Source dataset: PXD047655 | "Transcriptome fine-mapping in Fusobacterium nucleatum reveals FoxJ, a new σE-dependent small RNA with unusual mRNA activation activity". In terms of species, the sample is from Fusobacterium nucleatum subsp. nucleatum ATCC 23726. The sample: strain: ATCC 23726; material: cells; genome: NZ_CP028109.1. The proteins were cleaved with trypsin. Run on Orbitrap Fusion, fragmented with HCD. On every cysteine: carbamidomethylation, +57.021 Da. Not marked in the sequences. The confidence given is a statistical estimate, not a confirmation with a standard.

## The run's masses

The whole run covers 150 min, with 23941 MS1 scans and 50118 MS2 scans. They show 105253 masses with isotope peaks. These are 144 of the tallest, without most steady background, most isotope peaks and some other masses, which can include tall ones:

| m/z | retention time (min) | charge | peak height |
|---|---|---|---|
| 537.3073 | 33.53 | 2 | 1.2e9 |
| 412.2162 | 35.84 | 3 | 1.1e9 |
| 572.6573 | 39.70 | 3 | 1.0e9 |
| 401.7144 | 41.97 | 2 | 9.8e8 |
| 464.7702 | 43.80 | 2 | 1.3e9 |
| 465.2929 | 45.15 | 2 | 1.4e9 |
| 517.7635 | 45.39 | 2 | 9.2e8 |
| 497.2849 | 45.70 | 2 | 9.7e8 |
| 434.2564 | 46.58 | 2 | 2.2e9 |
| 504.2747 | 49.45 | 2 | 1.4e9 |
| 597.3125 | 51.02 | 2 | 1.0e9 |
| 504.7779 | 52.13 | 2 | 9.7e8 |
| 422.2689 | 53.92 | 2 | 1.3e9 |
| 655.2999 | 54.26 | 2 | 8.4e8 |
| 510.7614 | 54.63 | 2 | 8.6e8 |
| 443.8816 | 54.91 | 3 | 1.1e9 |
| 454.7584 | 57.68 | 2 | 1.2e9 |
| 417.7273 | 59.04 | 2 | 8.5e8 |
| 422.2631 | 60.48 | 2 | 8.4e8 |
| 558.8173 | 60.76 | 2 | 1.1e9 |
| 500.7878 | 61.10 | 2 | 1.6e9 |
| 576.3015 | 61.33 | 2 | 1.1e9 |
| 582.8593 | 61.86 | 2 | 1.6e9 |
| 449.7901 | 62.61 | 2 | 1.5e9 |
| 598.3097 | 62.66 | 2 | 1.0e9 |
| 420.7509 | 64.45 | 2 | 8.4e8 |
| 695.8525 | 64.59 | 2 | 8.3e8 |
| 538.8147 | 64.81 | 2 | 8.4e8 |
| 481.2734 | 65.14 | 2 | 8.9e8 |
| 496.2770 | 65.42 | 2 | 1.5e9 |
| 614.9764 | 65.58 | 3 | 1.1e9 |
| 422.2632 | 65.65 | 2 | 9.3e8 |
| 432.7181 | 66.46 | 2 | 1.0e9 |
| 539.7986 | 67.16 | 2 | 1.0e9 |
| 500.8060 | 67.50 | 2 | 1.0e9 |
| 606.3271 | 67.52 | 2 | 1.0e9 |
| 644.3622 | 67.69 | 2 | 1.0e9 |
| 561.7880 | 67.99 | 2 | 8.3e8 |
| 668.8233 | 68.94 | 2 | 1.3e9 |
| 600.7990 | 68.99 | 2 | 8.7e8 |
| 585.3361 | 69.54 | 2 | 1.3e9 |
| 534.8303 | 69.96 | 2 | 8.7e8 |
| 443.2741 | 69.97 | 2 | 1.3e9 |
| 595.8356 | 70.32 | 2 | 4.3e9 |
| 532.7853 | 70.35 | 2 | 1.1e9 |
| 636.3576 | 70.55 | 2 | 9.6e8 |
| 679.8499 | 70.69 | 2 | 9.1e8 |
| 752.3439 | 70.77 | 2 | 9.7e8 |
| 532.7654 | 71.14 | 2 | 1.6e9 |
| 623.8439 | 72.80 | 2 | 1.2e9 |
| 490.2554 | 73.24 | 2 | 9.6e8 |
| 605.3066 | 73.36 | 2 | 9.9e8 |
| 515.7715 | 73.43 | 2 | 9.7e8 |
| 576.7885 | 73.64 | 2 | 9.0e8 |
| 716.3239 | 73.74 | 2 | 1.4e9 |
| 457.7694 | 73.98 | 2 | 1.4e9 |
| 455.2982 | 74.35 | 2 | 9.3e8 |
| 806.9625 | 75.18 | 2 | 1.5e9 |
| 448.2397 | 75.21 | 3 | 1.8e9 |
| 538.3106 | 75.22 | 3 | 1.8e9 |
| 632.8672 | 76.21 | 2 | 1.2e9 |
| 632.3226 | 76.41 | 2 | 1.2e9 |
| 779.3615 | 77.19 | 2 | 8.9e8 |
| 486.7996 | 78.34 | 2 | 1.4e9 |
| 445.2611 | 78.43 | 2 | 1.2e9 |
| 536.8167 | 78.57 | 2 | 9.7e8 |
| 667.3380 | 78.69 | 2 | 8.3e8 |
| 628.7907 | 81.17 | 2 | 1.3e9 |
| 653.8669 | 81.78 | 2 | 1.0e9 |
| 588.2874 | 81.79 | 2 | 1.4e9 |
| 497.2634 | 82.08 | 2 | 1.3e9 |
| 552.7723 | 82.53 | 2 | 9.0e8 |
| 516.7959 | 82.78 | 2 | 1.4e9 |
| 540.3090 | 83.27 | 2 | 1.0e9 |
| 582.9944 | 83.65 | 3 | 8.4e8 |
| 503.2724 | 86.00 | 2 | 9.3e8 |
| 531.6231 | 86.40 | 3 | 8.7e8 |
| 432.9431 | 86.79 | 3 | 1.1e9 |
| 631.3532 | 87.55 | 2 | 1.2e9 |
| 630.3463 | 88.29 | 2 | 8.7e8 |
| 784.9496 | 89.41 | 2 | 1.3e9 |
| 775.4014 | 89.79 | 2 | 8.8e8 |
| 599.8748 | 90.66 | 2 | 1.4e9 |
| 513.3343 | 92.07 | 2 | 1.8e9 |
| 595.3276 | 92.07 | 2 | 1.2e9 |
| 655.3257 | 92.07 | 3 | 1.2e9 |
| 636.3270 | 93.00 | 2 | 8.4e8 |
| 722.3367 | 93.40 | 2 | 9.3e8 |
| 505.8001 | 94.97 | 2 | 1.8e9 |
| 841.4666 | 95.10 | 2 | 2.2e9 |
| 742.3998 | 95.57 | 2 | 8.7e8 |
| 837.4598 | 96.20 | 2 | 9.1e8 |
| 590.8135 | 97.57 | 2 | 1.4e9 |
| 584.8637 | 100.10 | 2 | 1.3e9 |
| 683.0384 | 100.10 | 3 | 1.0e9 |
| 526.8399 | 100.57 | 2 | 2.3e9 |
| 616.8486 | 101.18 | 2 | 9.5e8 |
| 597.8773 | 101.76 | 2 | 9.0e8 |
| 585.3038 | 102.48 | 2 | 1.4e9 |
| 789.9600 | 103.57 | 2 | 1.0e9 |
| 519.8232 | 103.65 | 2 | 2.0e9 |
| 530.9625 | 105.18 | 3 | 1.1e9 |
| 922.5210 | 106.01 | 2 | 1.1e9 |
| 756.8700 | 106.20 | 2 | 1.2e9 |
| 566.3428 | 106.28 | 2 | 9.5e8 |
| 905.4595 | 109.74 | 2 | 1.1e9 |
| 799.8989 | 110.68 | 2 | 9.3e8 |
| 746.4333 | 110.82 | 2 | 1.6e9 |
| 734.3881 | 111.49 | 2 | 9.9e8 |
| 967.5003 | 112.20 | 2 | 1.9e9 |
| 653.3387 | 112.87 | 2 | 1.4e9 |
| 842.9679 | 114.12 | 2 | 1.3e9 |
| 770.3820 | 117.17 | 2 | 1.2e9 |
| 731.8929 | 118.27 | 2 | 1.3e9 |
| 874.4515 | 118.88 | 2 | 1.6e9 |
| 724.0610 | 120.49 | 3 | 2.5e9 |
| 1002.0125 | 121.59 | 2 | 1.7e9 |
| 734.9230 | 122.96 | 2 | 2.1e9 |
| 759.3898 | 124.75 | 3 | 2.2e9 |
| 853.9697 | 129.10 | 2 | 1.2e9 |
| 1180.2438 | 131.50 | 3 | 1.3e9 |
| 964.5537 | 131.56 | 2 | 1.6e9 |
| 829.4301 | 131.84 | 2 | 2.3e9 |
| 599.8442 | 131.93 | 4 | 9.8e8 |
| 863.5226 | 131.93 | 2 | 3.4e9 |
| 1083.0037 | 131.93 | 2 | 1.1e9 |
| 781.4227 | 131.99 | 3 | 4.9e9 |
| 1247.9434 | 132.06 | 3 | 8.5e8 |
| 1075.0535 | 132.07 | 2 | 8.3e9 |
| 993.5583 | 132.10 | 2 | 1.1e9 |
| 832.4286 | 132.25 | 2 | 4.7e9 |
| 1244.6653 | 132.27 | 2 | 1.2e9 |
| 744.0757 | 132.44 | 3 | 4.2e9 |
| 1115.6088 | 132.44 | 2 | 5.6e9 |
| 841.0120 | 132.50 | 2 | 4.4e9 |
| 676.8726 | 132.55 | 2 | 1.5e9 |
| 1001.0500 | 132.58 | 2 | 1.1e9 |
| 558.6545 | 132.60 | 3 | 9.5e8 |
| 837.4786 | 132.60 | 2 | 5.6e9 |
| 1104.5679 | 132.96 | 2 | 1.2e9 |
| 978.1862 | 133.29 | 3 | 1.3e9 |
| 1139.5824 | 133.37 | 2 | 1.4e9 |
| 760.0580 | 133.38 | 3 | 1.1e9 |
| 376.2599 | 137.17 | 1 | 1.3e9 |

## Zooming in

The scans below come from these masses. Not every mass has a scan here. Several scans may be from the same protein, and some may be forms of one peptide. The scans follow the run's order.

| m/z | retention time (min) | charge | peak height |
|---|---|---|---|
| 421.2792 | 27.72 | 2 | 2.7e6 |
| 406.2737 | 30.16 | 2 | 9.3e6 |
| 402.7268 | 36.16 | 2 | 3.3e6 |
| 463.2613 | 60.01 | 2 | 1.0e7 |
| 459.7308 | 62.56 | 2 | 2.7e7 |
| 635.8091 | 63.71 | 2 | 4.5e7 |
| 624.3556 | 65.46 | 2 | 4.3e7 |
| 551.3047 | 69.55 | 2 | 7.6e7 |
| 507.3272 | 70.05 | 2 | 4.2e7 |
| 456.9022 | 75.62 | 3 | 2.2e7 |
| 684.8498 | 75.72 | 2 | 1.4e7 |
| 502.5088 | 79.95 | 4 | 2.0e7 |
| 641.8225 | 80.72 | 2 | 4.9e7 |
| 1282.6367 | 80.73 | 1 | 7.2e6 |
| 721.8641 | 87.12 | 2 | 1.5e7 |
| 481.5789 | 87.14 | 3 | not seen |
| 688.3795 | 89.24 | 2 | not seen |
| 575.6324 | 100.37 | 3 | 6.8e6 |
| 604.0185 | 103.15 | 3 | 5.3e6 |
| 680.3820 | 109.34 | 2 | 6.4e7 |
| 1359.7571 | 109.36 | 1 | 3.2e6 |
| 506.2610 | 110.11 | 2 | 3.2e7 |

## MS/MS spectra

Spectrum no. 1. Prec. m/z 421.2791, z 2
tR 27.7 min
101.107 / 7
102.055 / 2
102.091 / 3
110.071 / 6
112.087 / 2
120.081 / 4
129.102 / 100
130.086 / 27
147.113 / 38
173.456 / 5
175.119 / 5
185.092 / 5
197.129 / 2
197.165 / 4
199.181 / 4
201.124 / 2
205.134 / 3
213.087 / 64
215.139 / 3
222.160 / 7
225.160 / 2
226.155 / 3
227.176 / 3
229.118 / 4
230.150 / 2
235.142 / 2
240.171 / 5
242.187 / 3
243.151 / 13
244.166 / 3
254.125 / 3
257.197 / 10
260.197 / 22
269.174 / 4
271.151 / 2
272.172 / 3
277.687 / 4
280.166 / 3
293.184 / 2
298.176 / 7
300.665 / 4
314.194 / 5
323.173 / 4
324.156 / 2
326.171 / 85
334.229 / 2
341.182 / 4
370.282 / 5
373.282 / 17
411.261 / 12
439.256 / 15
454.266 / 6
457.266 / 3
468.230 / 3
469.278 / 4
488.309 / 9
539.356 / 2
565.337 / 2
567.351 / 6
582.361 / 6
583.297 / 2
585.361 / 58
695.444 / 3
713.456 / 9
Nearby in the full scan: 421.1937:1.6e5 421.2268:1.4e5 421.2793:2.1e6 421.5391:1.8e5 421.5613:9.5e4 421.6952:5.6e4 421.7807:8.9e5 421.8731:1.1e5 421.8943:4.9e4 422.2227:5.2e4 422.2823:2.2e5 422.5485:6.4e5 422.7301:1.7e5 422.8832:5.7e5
ID: KKPDILK, firm
Peak labels: 101.107 (a1), 129.102 (y1-H2O), 130.086 (y1-NH3), 147.113 (y1), 235.142 (b4++), 240.171 (b2-NH3), 242.187 (y2-H2O), 257.197 (b2), 260.197 (y2), 293.184 (y5++), 326.171 (int(PDI)), 341.182 (int(KPD)), 373.282 (y3), 439.256 (int(PDIL)), 454.266 (int(KPDI)), 469.278 (b4), 488.309 (y4), 565.337 (b5-NH3), 567.351 (y5-H2O), 582.361 (b5), 585.361 (y5), 695.444 (b6), 713.456 (y6)

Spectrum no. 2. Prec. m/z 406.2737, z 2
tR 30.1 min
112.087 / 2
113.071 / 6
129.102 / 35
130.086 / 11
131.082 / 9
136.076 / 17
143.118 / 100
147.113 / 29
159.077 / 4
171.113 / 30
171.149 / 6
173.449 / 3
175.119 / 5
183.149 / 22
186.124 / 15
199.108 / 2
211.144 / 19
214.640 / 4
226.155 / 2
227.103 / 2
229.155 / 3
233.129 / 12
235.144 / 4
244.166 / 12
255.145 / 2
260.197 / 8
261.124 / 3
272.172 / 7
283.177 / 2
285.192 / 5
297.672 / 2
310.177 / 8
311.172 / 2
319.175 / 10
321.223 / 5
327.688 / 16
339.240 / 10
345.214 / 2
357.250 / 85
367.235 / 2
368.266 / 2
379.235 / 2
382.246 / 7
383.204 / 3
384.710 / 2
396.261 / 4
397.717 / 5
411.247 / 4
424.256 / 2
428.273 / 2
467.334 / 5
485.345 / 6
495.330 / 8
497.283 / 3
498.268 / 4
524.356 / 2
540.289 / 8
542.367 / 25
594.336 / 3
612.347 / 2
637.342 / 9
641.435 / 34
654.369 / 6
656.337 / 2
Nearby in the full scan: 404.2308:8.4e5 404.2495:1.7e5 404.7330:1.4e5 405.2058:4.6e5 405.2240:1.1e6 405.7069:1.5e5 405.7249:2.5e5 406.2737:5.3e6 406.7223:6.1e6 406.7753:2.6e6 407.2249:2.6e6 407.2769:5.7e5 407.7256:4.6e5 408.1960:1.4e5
ID: AVVGKPIK, firm
Peak labels: 129.102 (y1-H2O), 130.086 (y1-NH3), 143.118 (a2), 147.113 (y1), 171.113 (b2), 183.149 (int(PI-CO)), 186.124 (int(GK)), 211.144 (int(PI)), 226.155 (int(KP)), 260.197 (y2), 283.177 (int(GKP)), 285.192 (int(VGK)), 321.223 (y6++), 339.240 (y3-H2O), 357.250 (y3), 382.246 (int(VGKP)), 396.261 (int(GKPI)), 467.334 (y4-H2O), 485.345 (y4), 542.367 (y5), 641.435 (y6)

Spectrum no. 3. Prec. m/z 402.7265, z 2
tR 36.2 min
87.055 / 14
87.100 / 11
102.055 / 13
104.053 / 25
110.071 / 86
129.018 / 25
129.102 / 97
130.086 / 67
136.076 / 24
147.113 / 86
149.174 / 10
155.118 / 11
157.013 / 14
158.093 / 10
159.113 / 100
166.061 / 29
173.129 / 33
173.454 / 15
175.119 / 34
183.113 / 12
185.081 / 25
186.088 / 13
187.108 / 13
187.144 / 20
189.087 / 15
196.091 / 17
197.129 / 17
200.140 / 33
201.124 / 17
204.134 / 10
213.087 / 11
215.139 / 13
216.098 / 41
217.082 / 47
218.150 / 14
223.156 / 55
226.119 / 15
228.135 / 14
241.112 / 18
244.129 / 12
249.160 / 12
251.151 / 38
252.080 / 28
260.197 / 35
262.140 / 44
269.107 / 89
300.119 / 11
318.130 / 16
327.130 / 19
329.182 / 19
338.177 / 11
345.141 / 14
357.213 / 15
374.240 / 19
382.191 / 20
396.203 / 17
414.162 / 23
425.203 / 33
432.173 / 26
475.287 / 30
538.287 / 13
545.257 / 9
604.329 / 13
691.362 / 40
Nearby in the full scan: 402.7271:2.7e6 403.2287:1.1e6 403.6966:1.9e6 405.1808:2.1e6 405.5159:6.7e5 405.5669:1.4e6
ID: LSETNIK, firm
Peak labels: 87.055 (imm. N), 102.055 (imm. E), 129.102 (y1-H2O), 130.086 (y1-NH3), 147.113 (y1), 173.129 (a2), 183.113 (b2-H2O), 201.124 (b2), 260.197 (y2), 300.119 (int(SET-H2O)), 318.130 (int(SET)), 327.130 (int(ETN-H2O)), 329.182 (int(TNI)), 345.141 (int(ETN)), 357.213 (y3-NH3), 374.240 (y3), 432.173 (int(SETN)), 475.287 (y4), 545.257 (b5), 604.329 (y5), 691.362 (y6)

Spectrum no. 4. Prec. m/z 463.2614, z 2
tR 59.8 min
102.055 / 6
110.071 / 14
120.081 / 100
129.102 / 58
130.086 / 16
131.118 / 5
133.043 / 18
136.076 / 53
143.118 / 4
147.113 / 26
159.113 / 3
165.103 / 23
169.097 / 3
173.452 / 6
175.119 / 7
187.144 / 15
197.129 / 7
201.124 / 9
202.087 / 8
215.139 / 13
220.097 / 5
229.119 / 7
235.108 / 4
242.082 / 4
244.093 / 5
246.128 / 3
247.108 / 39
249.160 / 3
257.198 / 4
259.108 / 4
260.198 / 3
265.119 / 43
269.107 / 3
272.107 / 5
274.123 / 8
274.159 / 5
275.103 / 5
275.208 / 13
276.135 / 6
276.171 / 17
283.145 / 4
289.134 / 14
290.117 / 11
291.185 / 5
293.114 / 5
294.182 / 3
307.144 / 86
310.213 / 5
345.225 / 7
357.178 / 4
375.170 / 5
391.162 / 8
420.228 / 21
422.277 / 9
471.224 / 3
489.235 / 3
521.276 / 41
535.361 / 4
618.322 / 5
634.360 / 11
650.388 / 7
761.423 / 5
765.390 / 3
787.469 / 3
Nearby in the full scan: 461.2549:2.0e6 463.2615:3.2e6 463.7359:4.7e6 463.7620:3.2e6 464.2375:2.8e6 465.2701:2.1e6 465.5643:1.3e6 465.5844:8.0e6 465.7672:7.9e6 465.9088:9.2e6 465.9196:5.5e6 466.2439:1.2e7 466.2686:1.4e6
ID: FQDIFKK, firm
Peak labels: 120.081 (imm. F), 129.102 (y1-H2O), 130.086 (y1-NH3), 147.113 (y1), 257.198 (y2-H2O), 259.108 (b2-NH3), 275.208 (y2), 276.135 (b2), 357.178 (int(QDI)), 391.162 (b3), 422.277 (y3), 535.361 (y4), 650.388 (y5), 761.423 (y6-NH3)

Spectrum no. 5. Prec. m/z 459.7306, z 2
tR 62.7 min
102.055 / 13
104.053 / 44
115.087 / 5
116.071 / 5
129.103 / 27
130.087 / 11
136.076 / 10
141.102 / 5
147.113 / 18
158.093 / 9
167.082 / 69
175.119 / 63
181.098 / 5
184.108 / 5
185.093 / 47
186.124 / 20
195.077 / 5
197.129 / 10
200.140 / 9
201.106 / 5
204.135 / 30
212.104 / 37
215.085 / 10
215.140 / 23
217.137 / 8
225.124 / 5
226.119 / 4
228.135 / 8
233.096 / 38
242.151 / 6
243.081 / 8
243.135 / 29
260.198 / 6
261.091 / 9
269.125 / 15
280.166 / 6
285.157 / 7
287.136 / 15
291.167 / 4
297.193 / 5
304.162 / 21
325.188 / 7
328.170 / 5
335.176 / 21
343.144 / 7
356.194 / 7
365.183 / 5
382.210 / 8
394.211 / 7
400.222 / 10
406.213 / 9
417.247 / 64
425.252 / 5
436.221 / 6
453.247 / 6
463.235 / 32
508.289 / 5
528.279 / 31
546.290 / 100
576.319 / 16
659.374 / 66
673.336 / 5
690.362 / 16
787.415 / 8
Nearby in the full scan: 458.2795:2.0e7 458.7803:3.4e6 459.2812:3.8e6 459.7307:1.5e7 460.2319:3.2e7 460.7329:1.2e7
ID: MPNIGAMGK, firm
Peak labels: 104.053 (imm. M), 129.103 (y1-H2O), 130.087 (y1-NH3), 147.113 (y1), 186.124 (y2-H2O), 201.106 (a2), 204.135 (y2), 242.151 (int(IGA)), 285.157 (int(NIG)), 325.188 (int(PNI)), 335.176 (y3), 343.144 (b3), 356.194 (int(NIGA)), 382.210 (int(PNIG)), 394.211 (y8++), 406.213 (y4), 453.247 (int(PNIGA)), 463.235 (y5), 576.319 (y6), 673.336 (y7-NH3), 690.362 (y7), 787.415 (y8)

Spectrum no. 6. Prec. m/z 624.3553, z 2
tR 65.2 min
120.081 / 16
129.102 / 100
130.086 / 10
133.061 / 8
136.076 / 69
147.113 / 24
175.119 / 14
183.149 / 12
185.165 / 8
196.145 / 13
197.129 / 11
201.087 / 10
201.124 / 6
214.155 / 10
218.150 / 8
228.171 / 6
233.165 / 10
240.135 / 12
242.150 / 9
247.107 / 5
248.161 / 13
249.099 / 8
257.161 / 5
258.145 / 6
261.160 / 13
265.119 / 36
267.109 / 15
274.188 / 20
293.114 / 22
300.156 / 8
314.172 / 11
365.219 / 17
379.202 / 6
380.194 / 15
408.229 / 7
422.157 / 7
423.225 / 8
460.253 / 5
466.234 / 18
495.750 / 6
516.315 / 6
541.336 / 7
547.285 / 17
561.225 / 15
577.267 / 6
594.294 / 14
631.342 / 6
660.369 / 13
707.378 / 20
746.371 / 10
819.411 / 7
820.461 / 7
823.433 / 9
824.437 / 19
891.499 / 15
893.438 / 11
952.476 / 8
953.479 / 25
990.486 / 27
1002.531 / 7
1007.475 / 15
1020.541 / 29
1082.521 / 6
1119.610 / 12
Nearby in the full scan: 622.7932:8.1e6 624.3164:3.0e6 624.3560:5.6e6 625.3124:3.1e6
ID: KVEAIIQSMTK, firm
Peak labels: 129.102 (y1-H2O), 130.086 (y1-NH3), 147.113 (y1), 228.171 (b2), 248.161 (y2), 300.156 (int(VEA)), 314.172 (int(EAI)), 379.202 (y3), 466.234 (y4), 541.336 (b5), 577.267 (y5-NH3), 594.294 (y5), 707.378 (y6), 820.461 (y7), 891.499 (y8), 1002.531 (y9-H2O), 1020.541 (y9), 1119.610 (y10)
Looks chimeric with: YEEYLSGEVR [z=2] - 175.119 (y1), 274.188 (y2), 293.114 (b2), 422.157 (b3), 460.253 (y4), 547.285 (y5), 660.369 (y6), 823.433 (y7), 952.476 (y8)

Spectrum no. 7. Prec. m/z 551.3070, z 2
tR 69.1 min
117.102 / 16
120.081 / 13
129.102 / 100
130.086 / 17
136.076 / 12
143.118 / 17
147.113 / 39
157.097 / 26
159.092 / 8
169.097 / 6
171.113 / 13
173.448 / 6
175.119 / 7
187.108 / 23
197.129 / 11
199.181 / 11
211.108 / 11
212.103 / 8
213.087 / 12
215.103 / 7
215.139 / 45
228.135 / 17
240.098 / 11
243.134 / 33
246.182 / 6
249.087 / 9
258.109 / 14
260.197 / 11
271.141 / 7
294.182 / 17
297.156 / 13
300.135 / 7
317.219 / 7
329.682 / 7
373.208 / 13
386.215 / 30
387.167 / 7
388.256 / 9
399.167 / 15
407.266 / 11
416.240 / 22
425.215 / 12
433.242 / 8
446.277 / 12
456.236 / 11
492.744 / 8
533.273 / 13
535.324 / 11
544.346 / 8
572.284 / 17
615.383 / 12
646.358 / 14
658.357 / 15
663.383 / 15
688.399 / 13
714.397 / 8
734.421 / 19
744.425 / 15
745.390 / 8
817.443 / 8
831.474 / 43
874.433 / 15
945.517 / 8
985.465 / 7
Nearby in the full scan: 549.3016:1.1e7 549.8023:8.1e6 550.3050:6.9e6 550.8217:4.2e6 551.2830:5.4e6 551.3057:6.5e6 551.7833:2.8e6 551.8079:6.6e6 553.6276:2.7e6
ID: GVNPAQQFIK, firm
Peak labels: 120.081 (imm. F), 129.102 (a2), 130.086 (y1-NH3), 147.113 (y1), 157.097 (b2), 260.197 (y2), 271.141 (b3), 297.156 (int(PAQ)), 407.266 (y3), 416.240 (y7++), 425.215 (int(PAQQ)), 535.324 (y4), 572.284 (int(PAQQF)), 646.358 (y5-NH3), 663.383 (y5), 734.421 (y6), 831.474 (y7), 945.517 (y8)
Looks chimeric with: VQESPDWLK [z=2] - 228.135 (b2), 446.277 (y3), 658.357 (y5), 745.390 (y6), 874.433 (y7)

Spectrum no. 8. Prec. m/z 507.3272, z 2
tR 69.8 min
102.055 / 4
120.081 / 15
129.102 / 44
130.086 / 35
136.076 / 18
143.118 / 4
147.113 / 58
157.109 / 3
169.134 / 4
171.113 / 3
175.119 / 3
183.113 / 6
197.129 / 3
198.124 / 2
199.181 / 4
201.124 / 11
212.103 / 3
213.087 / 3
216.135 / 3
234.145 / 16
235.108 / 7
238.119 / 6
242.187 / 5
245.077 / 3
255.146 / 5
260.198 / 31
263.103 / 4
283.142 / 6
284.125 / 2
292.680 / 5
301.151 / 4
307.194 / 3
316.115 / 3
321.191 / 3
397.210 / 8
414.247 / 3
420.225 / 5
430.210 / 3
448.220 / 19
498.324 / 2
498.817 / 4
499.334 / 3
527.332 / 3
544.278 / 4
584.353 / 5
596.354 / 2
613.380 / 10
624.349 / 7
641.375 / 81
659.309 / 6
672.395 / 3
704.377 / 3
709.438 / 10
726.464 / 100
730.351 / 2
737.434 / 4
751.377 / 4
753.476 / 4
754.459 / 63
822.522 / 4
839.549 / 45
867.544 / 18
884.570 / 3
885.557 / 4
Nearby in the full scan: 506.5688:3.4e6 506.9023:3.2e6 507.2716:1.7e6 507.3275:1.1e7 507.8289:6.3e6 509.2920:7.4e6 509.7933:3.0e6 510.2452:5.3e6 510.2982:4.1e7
ID: RLGSLGGILK, good
Peak labels: 129.102 (y1-H2O), 130.086 (y1-NH3), 143.118 (int(LG-CO)), 147.113 (y1), 171.113 (int(LG)), 183.113 (int(SL-H2O)), 201.124 (int(SL)), 242.187 (y2-H2O), 260.198 (y2), 292.680 (b6++), 321.191 (b7++), 414.247 (b4), 498.324 (precursor-H2O++), 498.817 (precursor-NH3++), 499.334 (a5), 527.332 (b5), 584.353 (b6), 613.380 (a7), 624.349 (b7-NH3), 641.375 (b7), 726.464 (a8), 737.434 (b8-NH3), 754.459 (b8), 839.549 (a9), 867.544 (b9)

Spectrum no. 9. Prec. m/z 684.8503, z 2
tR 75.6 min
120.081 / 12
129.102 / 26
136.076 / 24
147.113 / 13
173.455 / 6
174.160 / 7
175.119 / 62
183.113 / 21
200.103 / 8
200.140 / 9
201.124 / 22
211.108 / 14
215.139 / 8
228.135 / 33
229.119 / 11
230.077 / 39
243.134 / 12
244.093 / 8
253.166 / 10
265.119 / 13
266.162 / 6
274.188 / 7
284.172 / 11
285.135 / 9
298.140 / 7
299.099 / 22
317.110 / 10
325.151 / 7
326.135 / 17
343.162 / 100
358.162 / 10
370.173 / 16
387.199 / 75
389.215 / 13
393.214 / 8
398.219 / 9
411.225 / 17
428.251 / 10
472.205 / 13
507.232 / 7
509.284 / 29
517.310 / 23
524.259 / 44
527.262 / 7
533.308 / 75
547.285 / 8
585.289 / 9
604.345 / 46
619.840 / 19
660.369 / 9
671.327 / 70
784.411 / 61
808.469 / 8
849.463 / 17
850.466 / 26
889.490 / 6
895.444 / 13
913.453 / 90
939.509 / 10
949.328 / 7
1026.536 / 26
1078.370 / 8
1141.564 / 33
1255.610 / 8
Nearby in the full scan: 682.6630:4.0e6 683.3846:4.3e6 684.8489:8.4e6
ID: LNDIEIFHPDR, firm
Peak labels: 120.081 (imm. F), 175.119 (y1), 200.140 (a2), 201.124 (int(DI-CO)), 211.108 (b2-NH3), 215.139 (int(IE-CO)), 228.135 (b2), 229.119 (int(DI)), 230.077 (int(ND)), 243.134 (int(IE)), 285.135 (int(FH)), 325.151 (b3-H2O), 326.135 (b3-NH3), 343.162 (b3), 358.162 (int(DIE)), 370.173 (y3-NH3), 387.199 (y3), 398.219 (int(IFH)), 472.205 (int(NDIE)), 507.232 (y4-NH3), 524.259 (y4), 527.262 (int(EIFH)), 585.289 (b5), 671.327 (y5), 784.411 (y6), 895.444 (y7-H2O), 913.453 (y7), 1026.536 (y8), 1141.564 (y9), 1255.610 (y10)

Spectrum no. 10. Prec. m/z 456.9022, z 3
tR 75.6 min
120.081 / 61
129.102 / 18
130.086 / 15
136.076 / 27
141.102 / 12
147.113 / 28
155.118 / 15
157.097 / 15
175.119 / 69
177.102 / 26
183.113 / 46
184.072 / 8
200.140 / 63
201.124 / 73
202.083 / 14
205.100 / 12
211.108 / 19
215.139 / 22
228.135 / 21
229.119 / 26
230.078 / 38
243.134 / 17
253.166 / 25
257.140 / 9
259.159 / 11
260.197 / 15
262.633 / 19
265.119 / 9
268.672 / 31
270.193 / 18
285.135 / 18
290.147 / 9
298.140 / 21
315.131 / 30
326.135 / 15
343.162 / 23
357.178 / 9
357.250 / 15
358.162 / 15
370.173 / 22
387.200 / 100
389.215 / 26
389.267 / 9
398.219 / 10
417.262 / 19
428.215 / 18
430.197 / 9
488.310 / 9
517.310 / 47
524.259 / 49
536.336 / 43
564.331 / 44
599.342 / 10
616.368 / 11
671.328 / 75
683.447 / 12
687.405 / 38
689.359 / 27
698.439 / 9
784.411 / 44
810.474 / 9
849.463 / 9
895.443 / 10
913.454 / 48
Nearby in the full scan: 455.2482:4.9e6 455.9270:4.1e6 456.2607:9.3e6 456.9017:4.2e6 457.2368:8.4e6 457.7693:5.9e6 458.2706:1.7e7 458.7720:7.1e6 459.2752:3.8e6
The same neutral mass as scan 9, at another charge and at about the same time. The peaks in common include scan 9's b2, b3, y1, y3, y4, y5, y6 and y7.
ID: LNDIEIFHPDR, firm
Peak labels: 120.081 (imm. F), 175.119 (y1), 200.140 (a2), 211.108 (b2-NH3), 228.135 (b2), 262.633 (y4++), 290.147 (y2), 326.135 (b3-NH3), 343.162 (b3), 358.162 (int(DIE)), 370.173 (y3-NH3), 387.200 (y3), 398.219 (int(IFH)), 524.259 (y4), 671.328 (y5), 784.411 (y6), 895.443 (y7-H2O), 913.454 (y7)
Looks chimeric with: LRFFIGDVRDK [z=3] - 147.113 (y1), 270.193 (b2), 417.262 (b3), 517.310 (y4), 564.331 (b4), 689.359 (y6), 849.463 (b7)

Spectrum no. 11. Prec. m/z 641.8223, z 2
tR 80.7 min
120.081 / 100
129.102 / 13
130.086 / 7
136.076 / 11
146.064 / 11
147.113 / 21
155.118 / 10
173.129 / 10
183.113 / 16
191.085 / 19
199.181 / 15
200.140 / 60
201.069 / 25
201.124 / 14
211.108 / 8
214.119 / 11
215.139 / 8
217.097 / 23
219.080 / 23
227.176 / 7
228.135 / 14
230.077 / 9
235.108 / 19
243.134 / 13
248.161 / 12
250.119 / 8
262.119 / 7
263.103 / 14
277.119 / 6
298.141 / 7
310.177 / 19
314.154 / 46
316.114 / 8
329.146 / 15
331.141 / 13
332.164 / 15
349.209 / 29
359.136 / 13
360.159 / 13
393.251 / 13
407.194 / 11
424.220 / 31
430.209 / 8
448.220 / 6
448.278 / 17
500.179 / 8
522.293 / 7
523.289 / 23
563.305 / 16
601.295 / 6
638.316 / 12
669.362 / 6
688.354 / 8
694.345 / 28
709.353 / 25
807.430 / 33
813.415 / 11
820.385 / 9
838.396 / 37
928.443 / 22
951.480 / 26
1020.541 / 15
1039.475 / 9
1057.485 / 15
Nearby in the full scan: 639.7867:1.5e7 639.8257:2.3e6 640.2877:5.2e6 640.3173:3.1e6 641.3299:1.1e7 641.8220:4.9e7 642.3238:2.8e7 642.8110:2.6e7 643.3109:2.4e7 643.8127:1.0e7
ID: MSLLEADVNYK, firm
Peak labels: 129.102 (y1-H2O), 130.086 (y1-NH3), 136.076 (imm. Y), 147.113 (y1), 191.085 (a2), 201.069 (b2-H2O), 219.080 (b2), 310.177 (y2), 314.154 (b3-H2O), 316.114 (int(EAD)), 329.146 (int(DVN)), 332.164 (b3), 407.194 (y3-NH3), 424.220 (y3), 523.289 (y4), 638.316 (y5), 709.353 (y6), 820.385 (y7-H2O), 838.396 (y7), 951.480 (y8)
Looks chimeric with: FNGGVIMDVTTK [z=2] - 248.161 (y2), 262.119 (b2), 349.209 (y3), 448.278 (y4), 563.305 (y5), 694.345 (y6), 807.430 (y7), 1020.541 (y10)

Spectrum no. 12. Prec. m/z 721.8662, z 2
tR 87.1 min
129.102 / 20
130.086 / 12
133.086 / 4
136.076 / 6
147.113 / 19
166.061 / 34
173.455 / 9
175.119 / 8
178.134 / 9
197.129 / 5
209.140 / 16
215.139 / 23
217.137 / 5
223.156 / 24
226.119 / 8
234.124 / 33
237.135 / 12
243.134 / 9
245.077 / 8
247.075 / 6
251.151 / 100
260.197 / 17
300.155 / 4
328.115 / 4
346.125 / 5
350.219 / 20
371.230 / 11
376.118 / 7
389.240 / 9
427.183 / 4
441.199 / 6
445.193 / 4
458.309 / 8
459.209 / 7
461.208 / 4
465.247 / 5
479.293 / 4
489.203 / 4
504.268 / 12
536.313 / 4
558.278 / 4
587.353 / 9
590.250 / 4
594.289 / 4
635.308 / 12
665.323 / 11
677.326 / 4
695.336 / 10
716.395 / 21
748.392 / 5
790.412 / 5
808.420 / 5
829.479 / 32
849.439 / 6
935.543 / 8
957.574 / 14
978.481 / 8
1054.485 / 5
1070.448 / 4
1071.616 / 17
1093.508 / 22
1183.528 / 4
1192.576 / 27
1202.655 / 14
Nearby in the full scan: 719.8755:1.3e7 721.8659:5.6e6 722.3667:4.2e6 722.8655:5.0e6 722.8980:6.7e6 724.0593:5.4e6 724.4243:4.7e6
ID: LHVDETLMDELK, firm
Peak labels: 129.102 (y1-H2O), 130.086 (y1-NH3), 147.113 (y1), 197.129 (int(TL-H2O)), 209.140 (int(HV-CO)), 215.139 (int(TL)), 223.156 (a2), 237.135 (int(HV)), 243.134 (int(EL)), 245.077 (int(DE)), 247.075 (int(MD)), 251.151 (b2), 260.197 (y2), 328.115 (int(DET-H2O)), 346.125 (int(DET)), 350.219 (b3), 371.230 (y3-H2O), 376.118 (int(MDE)), 389.240 (y3), 445.193 (int(VDET)), 459.209 (int(DETL)), 461.208 (int(TLMD)), 465.247 (b4), 489.203 (int(LMDE)), 504.268 (y4), 594.289 (b5), 635.308 (y5), 665.323 (y11++), 677.326 (b6-H2O), 695.336 (b6), 748.392 (y6), 790.412 (b7-H2O), 808.420 (b7), 849.439 (y7), 978.481 (y8), 1054.485 (b9), 1093.508 (y9), 1183.528 (b10), 1192.576 (y10)

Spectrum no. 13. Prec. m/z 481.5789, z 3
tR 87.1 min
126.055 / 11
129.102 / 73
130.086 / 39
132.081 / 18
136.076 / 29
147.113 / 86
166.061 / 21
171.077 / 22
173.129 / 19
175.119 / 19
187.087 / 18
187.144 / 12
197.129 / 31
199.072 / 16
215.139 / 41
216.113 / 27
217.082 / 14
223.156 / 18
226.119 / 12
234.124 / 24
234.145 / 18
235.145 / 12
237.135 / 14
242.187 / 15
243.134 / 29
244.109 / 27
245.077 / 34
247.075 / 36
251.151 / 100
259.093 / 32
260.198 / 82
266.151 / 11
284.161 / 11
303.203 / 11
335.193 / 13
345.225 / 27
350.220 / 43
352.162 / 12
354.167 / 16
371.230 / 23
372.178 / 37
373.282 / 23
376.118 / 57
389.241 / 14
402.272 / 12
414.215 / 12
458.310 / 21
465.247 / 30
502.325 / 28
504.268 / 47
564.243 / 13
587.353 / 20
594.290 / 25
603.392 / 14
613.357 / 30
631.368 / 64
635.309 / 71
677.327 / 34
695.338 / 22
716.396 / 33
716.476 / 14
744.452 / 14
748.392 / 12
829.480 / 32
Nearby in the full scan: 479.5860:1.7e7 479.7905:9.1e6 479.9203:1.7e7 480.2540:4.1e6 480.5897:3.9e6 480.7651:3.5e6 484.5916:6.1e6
Same neutral mass as scan 12, at another charge and at about the same time. Shared peaks include scan 12's b5, b6, y1, y2, y3, y4, y5 and y6.
ID: LHVDETLMDELK, firm
Peak labels: 129.102 (y1-H2O), 130.086 (y1-NH3), 147.113 (y1), 223.156 (a2), 242.187 (y2-H2O), 251.151 (b2), 260.198 (y2), 350.220 (b3), 352.162 (int(HVD)), 371.230 (y3-H2O), 376.118 (int(MDE)), 389.241 (y3), 465.247 (b4), 504.268 (y4), 594.290 (b5), 635.309 (y5), 677.327 (b6-H2O), 695.338 (b6), 748.392 (y6)
Looks chimeric with: EIMNKLEELGIR [z=3] - 175.119 (y1), 243.134 (b2), 345.225 (y3), 458.310 (y4), 587.353 (y5), 716.396 (y6), 829.480 (y7)

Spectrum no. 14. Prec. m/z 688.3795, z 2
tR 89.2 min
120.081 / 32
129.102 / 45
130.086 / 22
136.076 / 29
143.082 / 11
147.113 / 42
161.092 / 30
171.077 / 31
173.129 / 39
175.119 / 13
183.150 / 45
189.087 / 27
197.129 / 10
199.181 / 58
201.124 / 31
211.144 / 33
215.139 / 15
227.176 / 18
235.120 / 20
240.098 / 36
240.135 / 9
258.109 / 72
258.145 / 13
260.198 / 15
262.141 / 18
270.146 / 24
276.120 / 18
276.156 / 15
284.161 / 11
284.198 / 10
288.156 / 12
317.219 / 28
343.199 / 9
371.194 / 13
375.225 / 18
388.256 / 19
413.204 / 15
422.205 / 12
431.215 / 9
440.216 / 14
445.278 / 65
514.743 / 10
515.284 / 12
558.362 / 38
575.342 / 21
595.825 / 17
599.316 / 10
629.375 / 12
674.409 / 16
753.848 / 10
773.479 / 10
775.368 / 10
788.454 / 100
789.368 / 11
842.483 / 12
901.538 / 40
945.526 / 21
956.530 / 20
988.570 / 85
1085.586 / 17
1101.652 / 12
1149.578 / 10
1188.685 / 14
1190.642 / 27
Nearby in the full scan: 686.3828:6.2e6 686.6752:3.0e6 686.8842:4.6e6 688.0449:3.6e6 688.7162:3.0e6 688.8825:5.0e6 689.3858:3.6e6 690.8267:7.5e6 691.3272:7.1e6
ID: ILGM[Oxidation]GDVVSLVEK, firm
Peak labels: 129.102 (y1-H2O), 130.086 (y1-NH3), 147.113 (y1), 199.181 (a2), 227.176 (b2), 258.145 (y2-H2O), 276.156 (y2), 284.198 (b3), 375.225 (y3), 575.342 (y5), 674.409 (y6), 773.479 (y7), 945.526 (y9), 1085.586 (y11-CH4SO), 1149.578 (y11)
Looks chimeric with: LPIFSGSGLPHNNVAAQIAR [z=3] - 175.119 (y1), 211.144 (b2), 629.375 (y6), 842.483 (y8), 956.530 (y9), 1190.642 (y11)

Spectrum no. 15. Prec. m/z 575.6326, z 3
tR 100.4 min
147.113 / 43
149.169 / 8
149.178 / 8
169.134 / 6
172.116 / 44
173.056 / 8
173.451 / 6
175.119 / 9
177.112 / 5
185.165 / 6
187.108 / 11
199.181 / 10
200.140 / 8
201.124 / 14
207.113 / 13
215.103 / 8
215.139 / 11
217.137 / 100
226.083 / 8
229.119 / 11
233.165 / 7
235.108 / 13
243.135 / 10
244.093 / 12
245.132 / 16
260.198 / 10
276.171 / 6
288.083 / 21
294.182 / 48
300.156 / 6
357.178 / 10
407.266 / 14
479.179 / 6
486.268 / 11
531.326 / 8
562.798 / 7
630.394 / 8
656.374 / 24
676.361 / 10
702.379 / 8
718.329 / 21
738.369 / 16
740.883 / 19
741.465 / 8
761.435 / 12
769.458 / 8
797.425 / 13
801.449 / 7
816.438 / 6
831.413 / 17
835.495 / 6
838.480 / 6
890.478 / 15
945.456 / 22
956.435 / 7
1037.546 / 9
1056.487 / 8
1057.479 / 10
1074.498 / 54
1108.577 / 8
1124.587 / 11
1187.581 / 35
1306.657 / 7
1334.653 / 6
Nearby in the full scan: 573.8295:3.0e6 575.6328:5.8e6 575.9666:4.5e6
ID: MLENLGNRFQDIFK, firm
Peak labels: 147.113 (y1), 217.137 (a2), 245.132 (b2), 276.171 (y2-H2O), 294.182 (y2), 357.178 (int(LEN)), 407.266 (y3), 562.798 (y9++), 676.361 (y11++), 740.883 (y12++), 797.425 (y6), 1124.587 (y9)

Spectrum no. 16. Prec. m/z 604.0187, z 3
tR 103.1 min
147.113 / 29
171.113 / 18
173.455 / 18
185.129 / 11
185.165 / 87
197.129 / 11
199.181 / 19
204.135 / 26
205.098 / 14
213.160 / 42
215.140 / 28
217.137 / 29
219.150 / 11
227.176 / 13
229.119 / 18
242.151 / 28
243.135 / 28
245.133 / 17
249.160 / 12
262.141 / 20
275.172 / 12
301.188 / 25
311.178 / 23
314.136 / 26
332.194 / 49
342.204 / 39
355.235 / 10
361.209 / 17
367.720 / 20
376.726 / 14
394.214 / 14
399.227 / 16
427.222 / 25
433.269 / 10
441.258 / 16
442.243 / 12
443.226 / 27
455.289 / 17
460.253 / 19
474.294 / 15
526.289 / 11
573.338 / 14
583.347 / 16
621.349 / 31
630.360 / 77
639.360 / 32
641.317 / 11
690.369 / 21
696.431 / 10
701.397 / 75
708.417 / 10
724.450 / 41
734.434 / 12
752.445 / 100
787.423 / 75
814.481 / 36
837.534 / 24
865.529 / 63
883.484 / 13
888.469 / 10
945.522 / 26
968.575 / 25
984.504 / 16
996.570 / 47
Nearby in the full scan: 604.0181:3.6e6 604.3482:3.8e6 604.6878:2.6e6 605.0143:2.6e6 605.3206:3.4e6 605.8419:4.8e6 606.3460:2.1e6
ID: GLRNPTIIMLAGLQGAGK, firm
Peak labels: 147.113 (y1), 171.113 (b2), 185.129 (int(LA)), 197.129 (int(TI-H2O)), 199.181 (int(II-CO)), 204.135 (y2), 215.140 (int(TI)), 217.137 (int(IM-CO)), 227.176 (int(II)), 242.151 (int(LQ)), 245.133 (int(IM)), 275.172 (y3), 311.178 (b6-H2O++), 332.194 (y4), 355.235 (int(LAGL)), 367.720 (b7-H2O++), 376.726 (b7++), 399.227 (y9-NH3++), 433.269 (b8++), 441.258 (b4), 443.226 (y5-NH3), 460.253 (y5), 573.338 (y6), 621.349 (b6-H2O), 630.360 (y7), 639.360 (b6), 701.397 (y8), 724.450 (a7), 734.434 (b7-H2O), 752.445 (b7), 814.481 (y9), 837.534 (a8), 865.529 (b8), 945.522 (y10), 968.575 (a9), 996.570 (b9)

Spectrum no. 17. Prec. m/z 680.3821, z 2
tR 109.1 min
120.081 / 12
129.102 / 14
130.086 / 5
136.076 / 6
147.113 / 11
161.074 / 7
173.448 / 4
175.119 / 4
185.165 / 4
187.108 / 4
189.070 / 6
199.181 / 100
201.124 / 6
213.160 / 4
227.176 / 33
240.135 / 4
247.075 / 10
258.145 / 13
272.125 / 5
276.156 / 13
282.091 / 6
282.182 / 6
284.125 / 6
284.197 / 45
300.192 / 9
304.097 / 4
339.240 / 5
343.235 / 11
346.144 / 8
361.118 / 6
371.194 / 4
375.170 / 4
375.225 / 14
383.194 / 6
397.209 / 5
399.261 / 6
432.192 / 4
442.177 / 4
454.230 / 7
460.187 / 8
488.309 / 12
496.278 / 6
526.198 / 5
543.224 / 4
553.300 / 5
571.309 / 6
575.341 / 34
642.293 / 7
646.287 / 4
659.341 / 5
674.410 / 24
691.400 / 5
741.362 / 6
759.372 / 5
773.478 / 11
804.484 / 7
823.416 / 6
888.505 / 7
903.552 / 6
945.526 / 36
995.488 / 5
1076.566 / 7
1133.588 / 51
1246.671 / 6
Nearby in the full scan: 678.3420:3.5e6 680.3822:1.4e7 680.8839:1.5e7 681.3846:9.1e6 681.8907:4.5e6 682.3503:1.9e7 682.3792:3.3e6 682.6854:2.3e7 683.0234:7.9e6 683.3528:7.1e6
Against scan 14, the neutral mass is about 15.99 Da lighter. Recurring here: scan 14's b3, y1, y2, y3, y5, y6, y7 and y9. Moved by the same mass: scan 14's y11 to 1133.588.
ID: ILGMGDVVSLVEK, firm
Peak labels: 129.102 (y1-H2O), 130.086 (y1-NH3), 147.113 (y1), 161.074 (int(GM-CO)), 185.165 (int(LV-CO)), 187.108 (int(VS)), 189.070 (int(GM)), 199.181 (a2), 201.124 (int(SL)), 213.160 (int(LV)), 227.176 (b2), 258.145 (y2-H2O), 272.125 (int(GDV)), 276.156 (y2), 282.182 (int(VSL-H2O)), 284.197 (b3), 300.192 (int(VSL)), 304.097 (int(MGD)), 361.118 (int(GMGD)), 371.194 (int(GDVV)), 375.225 (y3), 399.261 (int(VVSL)), 488.309 (y4), 575.341 (y5), 674.410 (y6), 773.478 (y7), 888.505 (y8), 945.526 (y9), 1076.566 (y10), 1133.588 (y11), 1246.671 (y12)

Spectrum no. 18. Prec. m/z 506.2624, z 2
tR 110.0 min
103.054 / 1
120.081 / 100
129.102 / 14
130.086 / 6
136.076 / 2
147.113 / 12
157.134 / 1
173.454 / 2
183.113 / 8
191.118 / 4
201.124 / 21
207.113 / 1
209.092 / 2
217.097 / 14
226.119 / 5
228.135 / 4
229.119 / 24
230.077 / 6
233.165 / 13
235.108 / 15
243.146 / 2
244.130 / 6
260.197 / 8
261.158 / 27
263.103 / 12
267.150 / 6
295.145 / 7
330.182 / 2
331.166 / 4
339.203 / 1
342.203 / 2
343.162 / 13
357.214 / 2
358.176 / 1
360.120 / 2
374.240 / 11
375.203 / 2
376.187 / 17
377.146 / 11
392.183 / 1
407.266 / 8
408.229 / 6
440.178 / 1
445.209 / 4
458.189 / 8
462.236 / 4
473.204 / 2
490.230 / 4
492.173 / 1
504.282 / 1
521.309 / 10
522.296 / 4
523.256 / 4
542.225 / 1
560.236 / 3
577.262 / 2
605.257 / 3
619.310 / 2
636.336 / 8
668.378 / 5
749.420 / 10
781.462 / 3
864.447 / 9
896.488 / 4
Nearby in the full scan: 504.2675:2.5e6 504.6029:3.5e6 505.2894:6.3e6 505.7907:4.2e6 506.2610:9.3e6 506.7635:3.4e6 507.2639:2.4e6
ID: FDLNDFLK, firm
Peak labels: 120.081 (imm. F), 129.102 (y1-H2O), 130.086 (y1-NH3), 147.113 (y1), 228.135 (int(LN)), 230.077 (int(ND)), 235.108 (a2), 260.197 (y2), 263.103 (b2), 343.162 (int(DLN)), 358.176 (b3-H2O), 376.187 (b3), 377.146 (int(NDF)), 407.266 (y3), 458.189 (int(DLND)), 462.236 (a4), 473.204 (b4-NH3), 490.230 (b4), 504.282 (y4-H2O), 522.296 (y4), 577.262 (a5), 605.257 (b5), 619.310 (y5-NH3), 636.336 (y5), 749.420 (y6), 864.447 (y7)
Looks chimeric with: IDLFFLNK [z=2] - 229.119 (b2), 261.158 (y2), 342.203 (b3), 374.240 (y3), 521.309 (y4), 668.378 (y5), 781.462 (y6), 896.488 (y7)

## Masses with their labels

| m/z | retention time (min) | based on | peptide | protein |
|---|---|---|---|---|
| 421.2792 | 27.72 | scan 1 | KKPDILK | ffh |
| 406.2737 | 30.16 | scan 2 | AVVGKPIK | ffh |
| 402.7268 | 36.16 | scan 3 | LSETNIK | ffh |
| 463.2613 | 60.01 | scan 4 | FQDIFKK | ffh |
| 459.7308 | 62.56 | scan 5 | MPNIGAMGK | ffh |
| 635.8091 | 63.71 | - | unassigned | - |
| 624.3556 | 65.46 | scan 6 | KVEAIIQSMTK | ffh |
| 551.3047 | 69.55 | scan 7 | GVNPAQQFIK | ffh |
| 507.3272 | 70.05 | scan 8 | RLGSLGGILK | ffh |
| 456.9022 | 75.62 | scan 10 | LNDIEIFHPDR | ffh |
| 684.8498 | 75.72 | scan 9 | LNDIEIFHPDR | ffh |
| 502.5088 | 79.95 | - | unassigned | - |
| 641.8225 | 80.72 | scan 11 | MSLLEADVNYK | ffh |
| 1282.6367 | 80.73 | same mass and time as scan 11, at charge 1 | MSLLEADVNYK | ffh |
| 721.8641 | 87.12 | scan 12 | LHVDETLMDELK | ffh |
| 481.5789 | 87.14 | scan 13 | LHVDETLMDELK | ffh |
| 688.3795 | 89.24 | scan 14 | ILGM[Oxidation]GDVVSLVEK | ffh |
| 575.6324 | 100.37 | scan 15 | MLENLGNRFQDIFK | ffh |
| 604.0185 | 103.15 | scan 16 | GLRNPTIIMLAGLQGAGK | ffh |
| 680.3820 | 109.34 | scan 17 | ILGMGDVVSLVEK | ffh |
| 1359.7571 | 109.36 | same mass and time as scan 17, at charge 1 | ILGMGDVVSLVEK | ffh |
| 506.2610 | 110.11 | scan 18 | FDLNDFLK | ffh |

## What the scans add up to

- Scans 1, 2, 3, 4, 5, 6, 7, 8, 9, 10, 11, 12, 13, 14, 15, 16, 17 and 18: 15 peptides of Signal recognition particle protein (ffh, D5RDD1). These scans cover residues 1-15, 22-28, 36-46, 67-76, 96-113, 194-205, 263-270, 278-288, 293-305, 327-334, 341-350, 370-380, 384-390 and 430-438 of its 444 residues.